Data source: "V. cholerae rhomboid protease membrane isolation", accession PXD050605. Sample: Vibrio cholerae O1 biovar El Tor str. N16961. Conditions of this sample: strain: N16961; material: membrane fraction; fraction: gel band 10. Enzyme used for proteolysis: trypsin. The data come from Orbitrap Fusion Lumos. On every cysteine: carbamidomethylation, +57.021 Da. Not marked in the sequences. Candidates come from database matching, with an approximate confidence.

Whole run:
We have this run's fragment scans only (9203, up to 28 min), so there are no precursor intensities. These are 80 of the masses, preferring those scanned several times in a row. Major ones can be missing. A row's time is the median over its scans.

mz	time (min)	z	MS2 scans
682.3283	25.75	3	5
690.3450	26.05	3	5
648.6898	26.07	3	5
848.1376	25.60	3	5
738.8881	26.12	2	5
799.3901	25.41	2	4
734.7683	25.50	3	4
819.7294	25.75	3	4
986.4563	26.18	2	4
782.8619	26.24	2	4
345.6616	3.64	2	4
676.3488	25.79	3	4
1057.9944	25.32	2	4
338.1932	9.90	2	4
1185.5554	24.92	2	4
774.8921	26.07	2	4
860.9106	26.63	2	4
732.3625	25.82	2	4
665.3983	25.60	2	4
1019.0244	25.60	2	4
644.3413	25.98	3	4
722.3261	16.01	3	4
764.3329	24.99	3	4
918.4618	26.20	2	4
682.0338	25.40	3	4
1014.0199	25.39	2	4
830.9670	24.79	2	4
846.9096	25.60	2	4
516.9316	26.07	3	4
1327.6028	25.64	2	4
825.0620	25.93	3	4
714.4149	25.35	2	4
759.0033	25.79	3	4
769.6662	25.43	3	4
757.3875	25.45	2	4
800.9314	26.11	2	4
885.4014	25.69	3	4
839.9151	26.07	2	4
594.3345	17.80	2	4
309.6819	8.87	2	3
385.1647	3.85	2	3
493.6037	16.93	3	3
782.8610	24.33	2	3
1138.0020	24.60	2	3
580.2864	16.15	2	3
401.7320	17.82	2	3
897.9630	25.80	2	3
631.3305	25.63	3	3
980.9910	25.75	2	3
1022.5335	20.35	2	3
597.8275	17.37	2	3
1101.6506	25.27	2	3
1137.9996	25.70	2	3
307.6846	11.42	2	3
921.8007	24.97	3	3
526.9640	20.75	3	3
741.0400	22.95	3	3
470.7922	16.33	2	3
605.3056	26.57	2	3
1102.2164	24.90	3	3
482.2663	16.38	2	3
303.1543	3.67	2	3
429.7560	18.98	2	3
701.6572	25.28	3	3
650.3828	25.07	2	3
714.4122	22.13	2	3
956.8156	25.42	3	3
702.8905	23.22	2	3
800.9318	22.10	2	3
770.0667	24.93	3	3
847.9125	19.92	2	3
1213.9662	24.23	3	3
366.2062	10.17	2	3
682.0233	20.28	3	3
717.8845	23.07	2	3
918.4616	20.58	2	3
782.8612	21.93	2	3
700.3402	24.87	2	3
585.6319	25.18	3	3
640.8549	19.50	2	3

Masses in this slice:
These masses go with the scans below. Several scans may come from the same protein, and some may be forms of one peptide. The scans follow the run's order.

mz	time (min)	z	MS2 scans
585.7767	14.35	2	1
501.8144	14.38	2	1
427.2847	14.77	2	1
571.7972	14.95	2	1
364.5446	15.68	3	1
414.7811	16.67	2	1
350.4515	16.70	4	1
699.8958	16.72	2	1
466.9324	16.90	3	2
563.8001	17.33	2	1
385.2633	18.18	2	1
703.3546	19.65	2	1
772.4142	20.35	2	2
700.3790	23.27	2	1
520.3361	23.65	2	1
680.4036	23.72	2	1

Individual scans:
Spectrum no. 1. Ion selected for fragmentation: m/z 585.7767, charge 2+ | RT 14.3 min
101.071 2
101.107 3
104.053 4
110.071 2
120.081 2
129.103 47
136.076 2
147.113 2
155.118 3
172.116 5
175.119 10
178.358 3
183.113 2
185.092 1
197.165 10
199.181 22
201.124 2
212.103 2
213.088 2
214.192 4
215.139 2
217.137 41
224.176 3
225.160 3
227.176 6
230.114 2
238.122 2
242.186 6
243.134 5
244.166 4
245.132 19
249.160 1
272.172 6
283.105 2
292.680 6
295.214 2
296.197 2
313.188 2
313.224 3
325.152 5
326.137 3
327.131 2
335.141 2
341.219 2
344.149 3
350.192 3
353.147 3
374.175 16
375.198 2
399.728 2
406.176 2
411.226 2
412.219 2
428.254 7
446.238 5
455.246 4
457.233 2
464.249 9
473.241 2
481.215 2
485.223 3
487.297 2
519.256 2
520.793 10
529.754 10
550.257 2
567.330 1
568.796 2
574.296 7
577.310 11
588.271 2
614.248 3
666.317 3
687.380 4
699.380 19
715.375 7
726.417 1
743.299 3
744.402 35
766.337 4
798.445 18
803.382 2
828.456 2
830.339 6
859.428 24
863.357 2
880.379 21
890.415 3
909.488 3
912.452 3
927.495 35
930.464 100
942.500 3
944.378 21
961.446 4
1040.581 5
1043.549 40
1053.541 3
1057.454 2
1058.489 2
ID: LINSEEYM[+15.9949]R
Posterior probability: 90%
Source protein: RfbG protein (VC_0245, Q9KVA4)
Fragment annotation: Imm-M 104.053, Imm-Y 136.076, y1 175.119, a2 199.181, b2 227.176, a3 313.224, b3 341.219, b4-NH3 411.226, b4 428.254, y3 485.223, y4 614.248, y5 743.299, y6-CH4SO 766.337, y6 830.339, y7-CH4SO 880.379, y7 944.378, y8 1057.454
Another precursor seems to contribute: KIADGLQAAER/2 at m/z 586.33, with b2 242.186, y3 375.198, y4 446.238, y5 574.296, y6 687.380, b7 726.417, y7 744.402, y8 859.428, y9 930.464, y10 1043.549

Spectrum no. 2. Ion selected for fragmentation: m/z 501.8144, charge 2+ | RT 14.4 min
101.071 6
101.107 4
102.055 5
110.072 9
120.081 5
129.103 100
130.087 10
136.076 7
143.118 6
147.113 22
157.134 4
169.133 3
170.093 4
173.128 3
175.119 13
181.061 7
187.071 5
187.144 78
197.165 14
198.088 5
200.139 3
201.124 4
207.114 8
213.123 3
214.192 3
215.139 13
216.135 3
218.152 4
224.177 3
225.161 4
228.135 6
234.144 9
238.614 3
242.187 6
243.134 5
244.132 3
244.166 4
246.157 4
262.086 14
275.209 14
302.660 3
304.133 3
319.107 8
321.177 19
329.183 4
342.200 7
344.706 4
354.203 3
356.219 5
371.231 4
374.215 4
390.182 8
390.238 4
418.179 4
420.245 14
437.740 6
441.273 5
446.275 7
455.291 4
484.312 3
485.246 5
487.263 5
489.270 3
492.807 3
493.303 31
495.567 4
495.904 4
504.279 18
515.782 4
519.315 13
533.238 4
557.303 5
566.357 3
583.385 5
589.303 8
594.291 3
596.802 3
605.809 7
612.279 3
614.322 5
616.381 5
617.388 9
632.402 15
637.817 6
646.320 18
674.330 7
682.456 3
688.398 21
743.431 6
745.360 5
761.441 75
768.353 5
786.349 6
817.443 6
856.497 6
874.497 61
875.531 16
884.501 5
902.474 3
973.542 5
ID: KIEIVVSSK
Posterior probability: 99%
Source protein: RfbG protein (VC_0245, Q9KVA4)
Fragment annotation: a1 101.107, Imm-E 102.055, y1-H2O 129.103, y1-NH3 130.087, y1 147.113, a2 214.192, y2-H2O 216.135, b2-H2O 224.177, b2-NH3 225.161, y2 234.144, b2 242.187, y3 321.177, b3-NH3 354.203, internal IEI 356.219, b3 371.231, y4 420.245, internal EIVV 441.273, internal IEIV 455.291, b4 484.312, precursor-H2O 2+ 492.807, precursor-NH3 2+ 493.303, y5 519.315, b5-NH3 566.357, b5 583.385, y6 632.402, b6 682.456, y7-H2O 743.431, y7 761.441, b8 856.497

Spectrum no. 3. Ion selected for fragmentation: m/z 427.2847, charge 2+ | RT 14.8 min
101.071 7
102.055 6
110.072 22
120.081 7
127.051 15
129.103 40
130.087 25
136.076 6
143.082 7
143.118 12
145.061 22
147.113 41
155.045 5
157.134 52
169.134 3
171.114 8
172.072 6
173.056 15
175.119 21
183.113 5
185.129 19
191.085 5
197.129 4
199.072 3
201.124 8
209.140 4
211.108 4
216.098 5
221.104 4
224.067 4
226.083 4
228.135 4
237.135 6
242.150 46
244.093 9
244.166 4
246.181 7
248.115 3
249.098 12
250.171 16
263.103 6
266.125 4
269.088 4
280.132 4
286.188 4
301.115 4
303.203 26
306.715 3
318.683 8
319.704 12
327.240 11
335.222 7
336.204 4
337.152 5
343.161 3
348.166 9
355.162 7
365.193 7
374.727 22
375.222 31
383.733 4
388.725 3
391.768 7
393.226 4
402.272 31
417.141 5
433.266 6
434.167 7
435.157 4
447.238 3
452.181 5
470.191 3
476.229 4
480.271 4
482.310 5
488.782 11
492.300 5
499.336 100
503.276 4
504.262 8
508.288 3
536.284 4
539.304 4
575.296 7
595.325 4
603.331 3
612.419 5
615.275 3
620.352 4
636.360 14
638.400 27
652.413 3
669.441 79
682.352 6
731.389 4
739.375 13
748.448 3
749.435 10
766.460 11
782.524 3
ID: ALGLPVKR
Posterior probability: 98%
Source protein: Threonine synthase (VC_2362, Q9KPK5)
Fragment annotation: a2 157.134, y1 175.119, b2 185.129, b3 242.150, y4 2+ 250.171, y2-NH3 286.188, y5 2+ 306.715, y6 2+ 335.222, y7 2+ 391.768, y4-NH3 482.310, y4 499.336, y5 612.419, y6-NH3 652.413, y6 669.441, y7 782.524
Another precursor seems to contribute: LGSSYGIR/2 at m/z 426.73, with b2 171.114, y4 508.288, y5 595.325, y6 682.352, y7 739.375

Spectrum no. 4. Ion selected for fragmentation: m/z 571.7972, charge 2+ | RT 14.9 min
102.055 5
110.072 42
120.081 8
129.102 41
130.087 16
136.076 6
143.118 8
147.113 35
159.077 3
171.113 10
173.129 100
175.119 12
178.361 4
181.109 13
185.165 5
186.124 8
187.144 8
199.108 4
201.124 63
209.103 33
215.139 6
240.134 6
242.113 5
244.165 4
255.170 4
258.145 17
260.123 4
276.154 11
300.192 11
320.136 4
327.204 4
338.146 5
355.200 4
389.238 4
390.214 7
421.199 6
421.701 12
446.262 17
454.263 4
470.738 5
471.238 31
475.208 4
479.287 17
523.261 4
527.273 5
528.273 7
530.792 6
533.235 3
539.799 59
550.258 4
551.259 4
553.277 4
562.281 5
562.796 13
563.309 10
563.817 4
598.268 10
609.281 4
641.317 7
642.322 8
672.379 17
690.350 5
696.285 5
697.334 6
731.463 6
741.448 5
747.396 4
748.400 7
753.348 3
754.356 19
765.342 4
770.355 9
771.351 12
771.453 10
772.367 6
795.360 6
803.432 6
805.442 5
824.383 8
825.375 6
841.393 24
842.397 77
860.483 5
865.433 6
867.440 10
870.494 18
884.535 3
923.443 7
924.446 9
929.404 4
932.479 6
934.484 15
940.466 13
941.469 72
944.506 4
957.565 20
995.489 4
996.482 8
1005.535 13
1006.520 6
ID: HAEM[+15.9949]LVGLEK
Posterior probability: 99%
Source protein: RfbG protein (VC_0245, Q9KVA4)
Fragment annotation: Imm-E 102.055, Imm-H 110.072, y1-H2O 129.102, y1-NH3 130.087, y1 147.113, a2 181.109, b2 209.103, y2-H2O 258.145, y2 276.154, b3-H2O 320.136, b3 338.146, y3 389.238, y4 446.262, precursor-CH4SO 2+ 539.799, precursor-H2O 2+ 562.796, b5 598.268, b6 697.334, y7-CH4SO 741.448, b7 754.356, y7 805.442, b8 867.440, y8-CH4SO 870.494, b9-CH4SO 932.479, y8 934.484, b9 996.482, y9 1005.535
Another precursor seems to contribute: SLVAENHGWK/2 at m/z 570.79, with b2 201.124, b3 300.192, y3 390.214, y4 527.273, y5 641.317, y6 770.355, y7 841.393, y8 940.466

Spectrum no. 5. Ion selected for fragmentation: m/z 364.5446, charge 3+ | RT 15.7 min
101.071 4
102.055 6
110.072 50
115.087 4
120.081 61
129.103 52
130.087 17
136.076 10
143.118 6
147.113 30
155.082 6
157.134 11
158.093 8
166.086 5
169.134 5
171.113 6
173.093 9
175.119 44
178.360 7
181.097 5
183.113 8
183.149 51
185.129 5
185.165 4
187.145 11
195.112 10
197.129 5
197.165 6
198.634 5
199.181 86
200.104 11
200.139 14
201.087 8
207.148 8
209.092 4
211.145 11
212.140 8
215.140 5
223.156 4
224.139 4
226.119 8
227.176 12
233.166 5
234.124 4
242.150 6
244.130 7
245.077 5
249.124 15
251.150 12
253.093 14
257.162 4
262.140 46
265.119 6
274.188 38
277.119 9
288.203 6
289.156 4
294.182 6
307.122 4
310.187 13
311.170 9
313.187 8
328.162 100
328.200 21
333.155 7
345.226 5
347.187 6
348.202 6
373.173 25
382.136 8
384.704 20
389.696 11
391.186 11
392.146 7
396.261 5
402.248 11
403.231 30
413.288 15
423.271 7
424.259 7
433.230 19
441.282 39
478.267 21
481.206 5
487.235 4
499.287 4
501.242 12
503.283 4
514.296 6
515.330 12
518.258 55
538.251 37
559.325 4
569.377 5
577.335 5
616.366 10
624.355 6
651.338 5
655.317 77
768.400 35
ID: IIPLHDEVR
Posterior probability: 99%
Source protein: NADH dehydrogenase subunit II-related protein (VC_0023, Q9KVW5)
Fragment annotation: Imm-E 102.055, Imm-H 110.072, y1-NH3 158.093, y1 175.119, a2 199.181, b2 227.176, y2-NH3 257.162, y2 274.188, y7 3+ 289.156, y5 2+ 328.162, internal PLH 348.202, internal HDE 382.136, y6 2+ 384.704, y3 403.231, y7 2+ 433.230, internal HDEV 481.206, y4 518.258, y5 655.317, y6 768.400

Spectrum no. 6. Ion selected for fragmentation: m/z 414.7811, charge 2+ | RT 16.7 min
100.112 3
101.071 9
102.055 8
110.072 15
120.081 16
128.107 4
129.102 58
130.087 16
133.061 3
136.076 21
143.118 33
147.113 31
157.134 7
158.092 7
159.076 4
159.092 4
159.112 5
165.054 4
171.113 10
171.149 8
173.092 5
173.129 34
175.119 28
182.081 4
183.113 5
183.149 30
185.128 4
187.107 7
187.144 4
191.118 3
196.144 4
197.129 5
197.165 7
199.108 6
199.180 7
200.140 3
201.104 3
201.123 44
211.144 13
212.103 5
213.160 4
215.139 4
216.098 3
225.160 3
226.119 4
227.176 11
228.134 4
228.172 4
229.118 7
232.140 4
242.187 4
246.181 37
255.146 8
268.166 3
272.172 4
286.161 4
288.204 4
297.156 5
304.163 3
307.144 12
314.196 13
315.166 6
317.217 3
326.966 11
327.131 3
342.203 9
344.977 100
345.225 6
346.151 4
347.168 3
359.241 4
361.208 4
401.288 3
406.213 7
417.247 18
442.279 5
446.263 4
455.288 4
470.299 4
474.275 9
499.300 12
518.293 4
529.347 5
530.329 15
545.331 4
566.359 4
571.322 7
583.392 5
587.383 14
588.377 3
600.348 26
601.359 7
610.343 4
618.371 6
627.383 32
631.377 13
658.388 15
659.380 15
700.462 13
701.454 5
ID: KILLDVK
Posterior probability: 65%
Competing matches: KLLLDVK [25%]
Source protein: Keratin, type I cytoskeletal 14 (KRT14, P02533, Homo sapiens) (or a close relative), a common contaminant
Fragment annotation under the best match: y1-H2O 129.102, y1-NH3 130.087, y1 147.113, b2-NH3 225.160, y2-H2O 228.172, b2 242.187, y2 246.181, y3 361.208, b5-NH3 566.359, y5 587.383, y6 700.462

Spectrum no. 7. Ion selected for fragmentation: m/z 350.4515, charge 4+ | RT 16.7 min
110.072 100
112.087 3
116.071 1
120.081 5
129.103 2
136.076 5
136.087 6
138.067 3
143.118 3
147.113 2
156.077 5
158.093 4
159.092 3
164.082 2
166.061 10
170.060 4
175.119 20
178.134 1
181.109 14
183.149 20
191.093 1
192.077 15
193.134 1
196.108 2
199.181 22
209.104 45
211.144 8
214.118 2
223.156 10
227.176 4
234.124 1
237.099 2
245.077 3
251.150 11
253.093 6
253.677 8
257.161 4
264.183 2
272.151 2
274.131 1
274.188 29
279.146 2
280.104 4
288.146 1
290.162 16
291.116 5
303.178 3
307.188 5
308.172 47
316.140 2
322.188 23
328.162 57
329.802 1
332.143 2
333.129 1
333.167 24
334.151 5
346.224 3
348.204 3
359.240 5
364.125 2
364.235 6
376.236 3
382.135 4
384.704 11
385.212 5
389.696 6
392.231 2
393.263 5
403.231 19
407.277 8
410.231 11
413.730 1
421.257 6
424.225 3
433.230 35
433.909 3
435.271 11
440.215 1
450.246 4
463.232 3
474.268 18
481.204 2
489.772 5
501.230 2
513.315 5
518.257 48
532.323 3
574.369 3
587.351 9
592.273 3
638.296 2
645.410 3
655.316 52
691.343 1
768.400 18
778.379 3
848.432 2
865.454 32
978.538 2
Relative to scan 5, this peptide measures about 307.16 Da heavier. Recurring here: scan 5's y2, y3, y4, y5, y5 2+, y6, y6 2+ and y7 2+.
ID: VAHIIPLHDEVR
Posterior probability: 99%
Source protein: NADH dehydrogenase subunit II-related protein (VC_0023, Q9KVW5)
Fragment annotation: Imm-H 110.072, Imm-R-NH3 112.087, a2 143.118, y1-NH3 158.093, y1 175.119, internal AH-CO 181.109, internal IP-CO 183.149, internal II-CO 199.181, internal AH 209.104, internal IP 211.144, internal HI-CO 223.156, internal II 227.176, internal DE 245.077, internal HI 251.150, internal HD 253.093, y2-NH3 257.161, y2 274.188, b3-H2O 290.162, b3 308.172, internal AHI 322.188, y5 2+ 328.162, internal PLH 348.204, internal HDE-H2O 364.125, internal HII 364.235, internal HDE 382.135, y6 2+ 384.704, a4 393.263, y3 403.231, y10 3+ 410.231, b4 421.257, y7-H2O 2+ 424.225, y7 2+ 433.230, y11 3+ 433.909, internal AHII 435.271, internal PLHD 463.232, internal HDEV 481.204, y8 2+ 489.772, y4-NH3 501.230, y4 518.257, internal PLHDE 592.273, y5-NH3 638.296, y5 655.316, internal PLHDEV 691.343, y6 768.400, y7-NH3 848.432, y7 865.454, y8 978.538

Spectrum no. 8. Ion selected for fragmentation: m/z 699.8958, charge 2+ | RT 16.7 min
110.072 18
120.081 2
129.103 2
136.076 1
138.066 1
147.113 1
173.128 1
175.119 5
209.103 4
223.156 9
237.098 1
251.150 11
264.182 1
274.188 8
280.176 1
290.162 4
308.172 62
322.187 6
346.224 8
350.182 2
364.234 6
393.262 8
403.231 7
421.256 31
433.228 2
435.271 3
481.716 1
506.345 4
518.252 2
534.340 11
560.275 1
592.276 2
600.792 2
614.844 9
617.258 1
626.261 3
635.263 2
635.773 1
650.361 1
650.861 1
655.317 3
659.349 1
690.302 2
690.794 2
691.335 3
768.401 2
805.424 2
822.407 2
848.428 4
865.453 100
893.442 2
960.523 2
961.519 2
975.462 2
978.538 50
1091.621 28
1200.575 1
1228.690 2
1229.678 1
The same neutral mass as scan 7, at another charge and at about the same time. Shared peaks include that scan's y2, y3, y4, y5, y6, y7, y7 2+ and y8.
ID: VAHIIPLHDEVR
Posterior probability: 99%
Source protein: NADH dehydrogenase subunit II-related protein (VC_0023, Q9KVW5)
Fragment annotation: Imm-H 110.072, y1 175.119, internal AH 209.103, internal HI-CO 223.156, internal HI 251.150, y2 274.188, a3 280.176, b3-H2O 290.162, b3 308.172, internal AHI 322.187, internal HII 364.234, a4 393.262, y3 403.231, b4 421.256, y7 2+ 433.228, internal AHII 435.271, a5 506.345, y4 518.252, b5 534.340, internal PLHDE 592.276, y10 2+ 614.844, y11 2+ 650.361, y11 2+ iso1 650.861, y5 655.317, y6 768.401, y7-NH3 848.428, y7 865.453, y8-H2O 960.523, y8-NH3 961.519, y8 978.538, y9 1091.621, y10 1228.690

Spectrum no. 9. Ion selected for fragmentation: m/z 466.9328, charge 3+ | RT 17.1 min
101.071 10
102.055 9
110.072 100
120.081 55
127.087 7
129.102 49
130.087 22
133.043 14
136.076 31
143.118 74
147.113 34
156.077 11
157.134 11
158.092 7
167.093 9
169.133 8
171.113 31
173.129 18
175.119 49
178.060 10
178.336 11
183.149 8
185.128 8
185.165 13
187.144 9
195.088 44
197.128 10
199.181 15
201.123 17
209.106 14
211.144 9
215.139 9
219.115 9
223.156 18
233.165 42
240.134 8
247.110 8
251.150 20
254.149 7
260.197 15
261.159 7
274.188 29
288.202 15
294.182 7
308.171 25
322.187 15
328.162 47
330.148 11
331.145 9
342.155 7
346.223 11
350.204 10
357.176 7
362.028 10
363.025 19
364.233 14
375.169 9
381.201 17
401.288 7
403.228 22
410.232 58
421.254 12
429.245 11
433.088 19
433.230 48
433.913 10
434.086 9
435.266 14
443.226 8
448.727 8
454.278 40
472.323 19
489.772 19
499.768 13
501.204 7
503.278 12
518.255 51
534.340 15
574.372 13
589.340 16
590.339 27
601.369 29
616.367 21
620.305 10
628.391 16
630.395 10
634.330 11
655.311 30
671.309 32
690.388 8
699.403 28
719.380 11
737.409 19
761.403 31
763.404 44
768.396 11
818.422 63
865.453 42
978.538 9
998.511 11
Same neutral mass as scan 7, at another charge and at about the same time. Recurring here: scan 7's y5 2+, y6, y7, y7 2+, y8, y8 2+, y10 3+ and y11 3+.
ID: VAHIIPLHDEVR
Posterior probability: 99%
Source protein: NADH dehydrogenase subunit II-related protein (VC_0023, Q9KVW5)
Fragment annotation: Imm-E 102.055, Imm-H 110.072, a2 143.118, y1-NH3 158.092, b2 171.113, y1 175.119, y2 274.188, b3 308.171, internal AHI 322.187, y5 2+ 328.162, internal HII 364.233, y3 403.228, y10 3+ 410.232, b4 421.254, y7 2+ 433.230, y11 3+ 433.913, y8 2+ 489.772, y4 518.255, b5 534.340, y5 655.311, y6 768.396, y7 865.453, y8 978.538

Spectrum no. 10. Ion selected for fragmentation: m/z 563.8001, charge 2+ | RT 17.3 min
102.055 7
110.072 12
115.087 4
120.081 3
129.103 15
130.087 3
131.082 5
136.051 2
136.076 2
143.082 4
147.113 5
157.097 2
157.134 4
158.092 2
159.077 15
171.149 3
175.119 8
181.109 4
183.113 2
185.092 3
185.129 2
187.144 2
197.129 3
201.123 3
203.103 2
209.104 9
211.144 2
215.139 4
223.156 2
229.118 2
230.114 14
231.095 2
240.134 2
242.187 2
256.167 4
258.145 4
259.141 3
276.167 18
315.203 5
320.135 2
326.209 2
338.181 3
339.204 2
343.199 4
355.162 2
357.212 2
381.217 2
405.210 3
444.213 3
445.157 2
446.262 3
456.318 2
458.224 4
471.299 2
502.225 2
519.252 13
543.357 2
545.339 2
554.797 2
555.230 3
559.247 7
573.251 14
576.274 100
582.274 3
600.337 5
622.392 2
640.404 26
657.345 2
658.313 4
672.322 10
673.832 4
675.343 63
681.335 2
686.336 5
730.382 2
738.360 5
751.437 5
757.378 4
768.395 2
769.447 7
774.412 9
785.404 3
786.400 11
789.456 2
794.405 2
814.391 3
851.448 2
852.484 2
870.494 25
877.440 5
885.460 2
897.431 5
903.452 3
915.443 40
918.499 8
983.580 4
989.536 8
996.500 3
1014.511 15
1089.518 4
Relative to scan 4, the neutral mass is about 15.99 Da lighter. The peaks in common include scan 4's b2, y1 and y4. Shifted by that mass: scan 4's b5 to 582.274, b6 to 681.335, b7 to 738.360, b8 to 851.448, y7 to 789.456.
ID: HAEMLVGLEK
Posterior probability: 99%
Source protein: RfbG protein (VC_0245, Q9KVA4)
Fragment annotation: Imm-E 102.055, Imm-H 110.072, y1-H2O 129.103, y1-NH3 130.087, y1 147.113, a2 181.109, b2 209.104, y2-H2O 258.145, b3-H2O 320.135, y4 446.262, precursor-H2O 2+ 554.797, b5 582.274, y6-H2O 640.404, b6 681.335, b7 738.360, y7 789.456, b8 851.448, y8 918.499, y9 989.536
Another precursor seems to contribute: TGAIKEGEEVVGNETR/3 at m/z 563.62, with b2 159.077, y1 175.119, b3 230.114, y2 276.167, b4 343.199, y3 405.210, y4 519.252, y5 576.274, b6 600.337, y6 675.343, y7 774.412, b8 786.400, y8 903.452, b9 915.443, b10 1014.511, y10 1089.518

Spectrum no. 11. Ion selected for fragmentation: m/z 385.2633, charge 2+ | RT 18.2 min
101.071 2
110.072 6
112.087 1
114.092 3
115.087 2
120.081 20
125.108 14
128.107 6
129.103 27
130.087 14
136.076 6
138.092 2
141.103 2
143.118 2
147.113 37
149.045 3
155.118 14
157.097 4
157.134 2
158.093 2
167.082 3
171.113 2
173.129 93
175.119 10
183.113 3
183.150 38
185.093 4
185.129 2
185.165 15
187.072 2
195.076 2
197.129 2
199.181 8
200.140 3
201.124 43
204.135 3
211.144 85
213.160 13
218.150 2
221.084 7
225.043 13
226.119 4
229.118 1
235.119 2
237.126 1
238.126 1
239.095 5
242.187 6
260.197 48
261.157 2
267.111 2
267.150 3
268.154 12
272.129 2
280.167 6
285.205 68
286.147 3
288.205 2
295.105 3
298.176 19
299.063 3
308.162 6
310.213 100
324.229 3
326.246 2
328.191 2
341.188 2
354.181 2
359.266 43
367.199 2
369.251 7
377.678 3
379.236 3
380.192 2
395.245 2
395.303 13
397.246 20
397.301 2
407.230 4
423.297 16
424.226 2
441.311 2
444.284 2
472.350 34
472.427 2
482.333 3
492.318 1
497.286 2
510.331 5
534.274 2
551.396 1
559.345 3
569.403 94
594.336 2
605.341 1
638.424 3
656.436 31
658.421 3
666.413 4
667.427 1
ID: LSPLVIK
Posterior probability: 90%
Source protein: Acetylglutamate kinase (argB, Q9KNT7)
Fragment annotation: y1-H2O 129.103, y1-NH3 130.087, y1 147.113, internal SP-CO 157.097, internal SP-H2O 167.082, a2 173.129, b2-H2O 183.113, internal PL-CO 183.150, internal SP 185.093, internal LV-CO 185.165, b2 201.124, internal PL 211.144, internal LV 213.160, y2-H2O 242.187, y2 260.197, b3-H2O 280.167, y5 2+ 285.205, b3 298.176, internal PLV 310.213, internal LVI 326.246, y3 359.266, internal SPLV 397.246, internal PLVI 423.297, y4 472.350, a5 482.333, b5-H2O 492.318, b5 510.331, y5 569.403, y6-H2O 638.424, y6 656.436

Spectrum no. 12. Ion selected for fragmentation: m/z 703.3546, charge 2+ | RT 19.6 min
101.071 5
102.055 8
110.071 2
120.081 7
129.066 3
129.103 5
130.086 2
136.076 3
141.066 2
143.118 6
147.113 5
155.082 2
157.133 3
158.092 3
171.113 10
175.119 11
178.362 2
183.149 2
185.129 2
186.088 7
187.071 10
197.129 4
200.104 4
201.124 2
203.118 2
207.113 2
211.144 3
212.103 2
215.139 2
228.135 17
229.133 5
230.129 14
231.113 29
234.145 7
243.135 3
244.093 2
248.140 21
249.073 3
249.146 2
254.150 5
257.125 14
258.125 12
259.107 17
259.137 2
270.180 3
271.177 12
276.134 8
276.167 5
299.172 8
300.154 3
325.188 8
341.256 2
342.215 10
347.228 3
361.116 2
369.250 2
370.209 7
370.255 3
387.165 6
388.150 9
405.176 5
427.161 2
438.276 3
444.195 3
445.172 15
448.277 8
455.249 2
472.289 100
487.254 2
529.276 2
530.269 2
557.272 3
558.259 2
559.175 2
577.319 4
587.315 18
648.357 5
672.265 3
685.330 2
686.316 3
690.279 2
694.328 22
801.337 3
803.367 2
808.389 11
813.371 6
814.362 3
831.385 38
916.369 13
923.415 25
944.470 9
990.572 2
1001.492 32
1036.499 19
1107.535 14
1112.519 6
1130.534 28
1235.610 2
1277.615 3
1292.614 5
ID: LGGAALDCAETLSK
Posterior probability: 99%
Source protein: Acetylglutamate kinase (argB, Q9KNT7)
Fragment annotation: Imm-E 102.055, y1-H2O 129.103, y1-NH3 130.086, a2 143.118, y1 147.113, b2 171.113, b3 228.135, y2 234.145, a4 271.177, b4 299.172, a5 342.215, y3 347.228, b5 370.209, y4 448.277, y5 577.319, y6 648.357, y7 808.389, y8 923.415, y9 1036.499, y10 1107.535, y13 1292.614

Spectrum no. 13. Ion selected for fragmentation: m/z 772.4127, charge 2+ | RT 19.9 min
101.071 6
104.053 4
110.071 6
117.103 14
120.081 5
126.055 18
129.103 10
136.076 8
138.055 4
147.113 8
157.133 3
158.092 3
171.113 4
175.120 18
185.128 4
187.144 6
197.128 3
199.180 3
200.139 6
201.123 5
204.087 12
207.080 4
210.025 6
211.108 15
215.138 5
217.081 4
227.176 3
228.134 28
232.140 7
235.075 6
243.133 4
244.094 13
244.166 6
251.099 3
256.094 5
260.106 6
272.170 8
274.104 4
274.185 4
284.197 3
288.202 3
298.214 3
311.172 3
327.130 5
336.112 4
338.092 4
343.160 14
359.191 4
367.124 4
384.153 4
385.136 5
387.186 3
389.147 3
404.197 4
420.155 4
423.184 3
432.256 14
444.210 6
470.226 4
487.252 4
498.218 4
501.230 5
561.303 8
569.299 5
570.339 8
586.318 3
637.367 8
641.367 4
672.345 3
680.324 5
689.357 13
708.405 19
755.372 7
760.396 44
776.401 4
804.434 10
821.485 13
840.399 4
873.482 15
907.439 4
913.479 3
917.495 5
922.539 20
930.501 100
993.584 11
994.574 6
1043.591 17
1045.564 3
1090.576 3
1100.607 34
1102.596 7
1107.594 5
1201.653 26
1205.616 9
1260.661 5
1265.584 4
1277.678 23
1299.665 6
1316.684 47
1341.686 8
ID: VQDTGIGIAQESLGR
Posterior probability: 90%
Source protein: histidine kinase (VC_1831, Q9KR16)
Fragment annotation: Imm-Q 101.071, internal IA-CO 157.133, y1-NH3 158.092, internal GI 171.113, y1 175.120, internal IA 185.128, a2 200.139, internal SL 201.123, b2-NH3 211.108, internal DT 217.081, b2 228.134, y2 232.140, internal QD 244.094, internal DTG-H2O 256.094, internal DTG 274.104, internal IGI 284.197, b3 343.160, internal DTGI 387.186, y4 432.256, b4 444.210, b5 501.230, y5 561.303, y6 689.357, y7 760.396, y8 873.482, y9-NH3 913.479, y9 930.501, y10 1043.591, y11 1100.607, y12 1201.653, y13-NH3 1299.665, y13 1316.684

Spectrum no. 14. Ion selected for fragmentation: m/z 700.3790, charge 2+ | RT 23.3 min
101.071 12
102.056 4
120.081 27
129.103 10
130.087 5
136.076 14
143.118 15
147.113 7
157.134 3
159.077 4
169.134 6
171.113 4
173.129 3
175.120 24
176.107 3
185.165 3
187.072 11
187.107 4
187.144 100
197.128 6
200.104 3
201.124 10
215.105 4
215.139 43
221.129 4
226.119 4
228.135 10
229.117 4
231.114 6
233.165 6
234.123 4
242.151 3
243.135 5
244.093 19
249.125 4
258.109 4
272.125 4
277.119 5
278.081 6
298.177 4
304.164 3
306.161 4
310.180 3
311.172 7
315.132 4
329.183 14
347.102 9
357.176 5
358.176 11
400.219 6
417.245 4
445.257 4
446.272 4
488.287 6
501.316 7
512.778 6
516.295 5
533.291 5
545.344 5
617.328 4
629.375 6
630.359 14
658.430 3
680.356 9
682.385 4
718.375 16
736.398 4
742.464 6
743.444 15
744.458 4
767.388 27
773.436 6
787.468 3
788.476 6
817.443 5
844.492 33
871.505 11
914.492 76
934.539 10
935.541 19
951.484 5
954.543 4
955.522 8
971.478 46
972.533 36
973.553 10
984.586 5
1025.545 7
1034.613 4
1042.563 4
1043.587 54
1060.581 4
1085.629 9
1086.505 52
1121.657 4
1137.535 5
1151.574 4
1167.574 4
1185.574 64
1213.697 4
ID: GEGIAQTIENIVR
Posterior probability: 99%
Source protein: RfbG protein (VC_0245, Q9KVA4)
Fragment annotation: Imm-Q 101.071, Imm-E 102.056, a2 159.077, y1 175.120, b2 187.072, internal GIA 242.151, b3 244.093, a4 329.183, b4 357.176, y4 501.316, y5 630.359, y6 743.444, y7 844.492, y8-H2O 954.543, y8-NH3 955.522, y9 1043.587, y11 1213.697
Another precursor seems to contribute: TTLTLELIAAAQR/2 at m/z 700.91, with y6 629.375, y7 742.464, y8 871.505, y9 984.586, y10 1085.629

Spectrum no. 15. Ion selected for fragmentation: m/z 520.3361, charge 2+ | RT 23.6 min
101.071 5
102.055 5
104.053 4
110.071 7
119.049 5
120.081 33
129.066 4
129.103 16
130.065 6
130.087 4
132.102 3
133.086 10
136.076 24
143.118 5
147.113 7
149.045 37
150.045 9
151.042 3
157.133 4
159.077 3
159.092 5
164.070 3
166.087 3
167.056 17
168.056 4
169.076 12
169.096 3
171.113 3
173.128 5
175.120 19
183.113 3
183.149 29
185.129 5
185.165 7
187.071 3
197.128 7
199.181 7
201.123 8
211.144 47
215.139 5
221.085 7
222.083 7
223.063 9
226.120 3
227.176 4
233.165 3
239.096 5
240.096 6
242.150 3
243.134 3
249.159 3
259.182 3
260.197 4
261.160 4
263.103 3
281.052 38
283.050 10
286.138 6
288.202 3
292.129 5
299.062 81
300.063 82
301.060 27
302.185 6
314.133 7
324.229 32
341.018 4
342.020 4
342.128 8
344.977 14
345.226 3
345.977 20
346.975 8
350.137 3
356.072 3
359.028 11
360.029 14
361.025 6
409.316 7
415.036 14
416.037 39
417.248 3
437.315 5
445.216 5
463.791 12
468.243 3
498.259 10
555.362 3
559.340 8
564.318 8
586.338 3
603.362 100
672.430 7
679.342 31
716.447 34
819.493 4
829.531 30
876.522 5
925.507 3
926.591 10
ID: LPIIPAIFR
Posterior probability: 98%
Source protein: RfbG protein (VC_0245, Q9KVA4)
Fragment annotation: Imm-F 120.081, y1 175.120, a2 183.149, b2 211.144, y5 2+ 302.185, b3 324.229, a4 409.316, b4 437.315, y8 2+ 463.791, y5-NH3 586.338, y5 603.362, y6 716.447, y7 829.531, y8 926.591

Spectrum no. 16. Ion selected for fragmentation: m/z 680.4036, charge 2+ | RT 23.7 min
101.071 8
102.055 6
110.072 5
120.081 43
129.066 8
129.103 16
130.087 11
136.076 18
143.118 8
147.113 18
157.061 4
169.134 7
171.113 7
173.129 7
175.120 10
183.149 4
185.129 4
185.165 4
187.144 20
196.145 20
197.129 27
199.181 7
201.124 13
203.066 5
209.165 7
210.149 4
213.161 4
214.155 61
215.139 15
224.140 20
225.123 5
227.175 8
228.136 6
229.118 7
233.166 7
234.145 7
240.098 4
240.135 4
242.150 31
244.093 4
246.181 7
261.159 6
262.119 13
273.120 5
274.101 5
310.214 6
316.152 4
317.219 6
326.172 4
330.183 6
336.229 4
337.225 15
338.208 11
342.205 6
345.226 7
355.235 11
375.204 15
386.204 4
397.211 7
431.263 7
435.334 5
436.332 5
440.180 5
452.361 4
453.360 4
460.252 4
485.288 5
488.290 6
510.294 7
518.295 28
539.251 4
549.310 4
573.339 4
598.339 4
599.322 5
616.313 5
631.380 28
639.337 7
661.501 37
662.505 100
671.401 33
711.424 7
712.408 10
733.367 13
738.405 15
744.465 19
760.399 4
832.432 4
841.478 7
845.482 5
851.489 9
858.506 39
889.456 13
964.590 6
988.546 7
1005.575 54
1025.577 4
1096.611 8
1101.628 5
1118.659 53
ID: QIIFNLLSNAVK
Posterior probability: 99%
Source protein: histidine kinase (VC_1831, Q9KR16)
Fragment annotation: a1 101.071, Imm-F 120.081, y1-H2O 129.103, y1-NH3 130.087, internal AV-CO 143.118, y1 147.113, internal AV 171.113, internal LS-CO 173.129, internal II-CO 199.181, internal LS 201.124, a2 214.155, b2-H2O 224.140, b2-NH3 225.123, internal II 227.175, internal NL 228.136, internal IF-CO 233.166, b2 242.150, y2 246.181, internal IF 261.159, internal FN 262.119, internal SNA 273.120, y3 317.219, b3-H2O 337.225, b3-NH3 338.208, b3 355.235, internal IFN 375.204, internal LSNA 386.204, y4 431.263, internal IIFN 488.290, y5 518.295, b5-H2O 598.339, b5-NH3 599.322, y6 631.380, precursor-H2O 2+ 671.401, b6-H2O 711.424, b6-NH3 712.408, y7 744.465, y8-NH3 841.478, y8 858.506, y9-NH3 988.546, y9 1005.575, b9-H2O 1025.577, b10-H2O 1096.611, y10-NH3 1101.628, y10 1118.659

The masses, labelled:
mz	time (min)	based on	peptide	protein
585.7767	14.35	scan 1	LINSEEYM[+15.9949]R	RfbG protein (Q9KVA4)
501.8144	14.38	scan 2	KIEIVVSSK	RfbG protein (Q9KVA4)
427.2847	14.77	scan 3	ALGLPVKR	Threonine synthase (Q9KPK5)
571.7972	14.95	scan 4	HAEM[+15.9949]LVGLEK	RfbG protein (Q9KVA4)
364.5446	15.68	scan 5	IIPLHDEVR	NADH dehydrogenase subunit II-related protein (Q9KVW5)
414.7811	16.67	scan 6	KILLDVK (I or L uncertain)	KRT14 of Homo sapiens (or a close relative), a contaminant
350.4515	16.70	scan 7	VAHIIPLHDEVR	NADH dehydrogenase subunit II-related protein (Q9KVW5)
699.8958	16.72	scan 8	VAHIIPLHDEVR	NADH dehydrogenase subunit II-related protein (Q9KVW5)
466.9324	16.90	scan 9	VAHIIPLHDEVR	NADH dehydrogenase subunit II-related protein (Q9KVW5)
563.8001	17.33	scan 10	HAEMLVGLEK	RfbG protein (Q9KVA4)
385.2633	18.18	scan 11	LSPLVIK	argB
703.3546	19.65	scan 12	LGGAALDCAETLSK	argB
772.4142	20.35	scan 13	VQDTGIGIAQESLGR	histidine kinase (Q9KR16)
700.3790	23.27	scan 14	GEGIAQTIENIVR	RfbG protein (Q9KVA4)
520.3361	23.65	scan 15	LPIIPAIFR	RfbG protein (Q9KVA4)
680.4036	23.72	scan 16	QIIFNLLSNAVK	histidine kinase (Q9KR16)

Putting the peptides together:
- Scans 1, 2, 4, 10, 14 and 15: 5 peptides of RfbG protein (VC_0245, Q9KVA4). These scans cover residues 24-36, 43-61, 103-111 and 425-433 of its 463 residues.
- Scans 5, 7, 8 and 9: 2 peptides of NADH dehydrogenase subunit II-related protein (VC_0023, Q9KVW5). These scans cover residues 55-66 of its 85 residues.
- Scans 11 and 12: 2 peptides of Acetylglutamate kinase (argB, Q9KNT7). These scans cover residues 6-26 of its 262 residues.
- Scans 13 and 16: 2 peptides of histidine kinase (VC_1831, Q9KR16). These scans cover residues 475-486 and 512-526 of its 736 residues.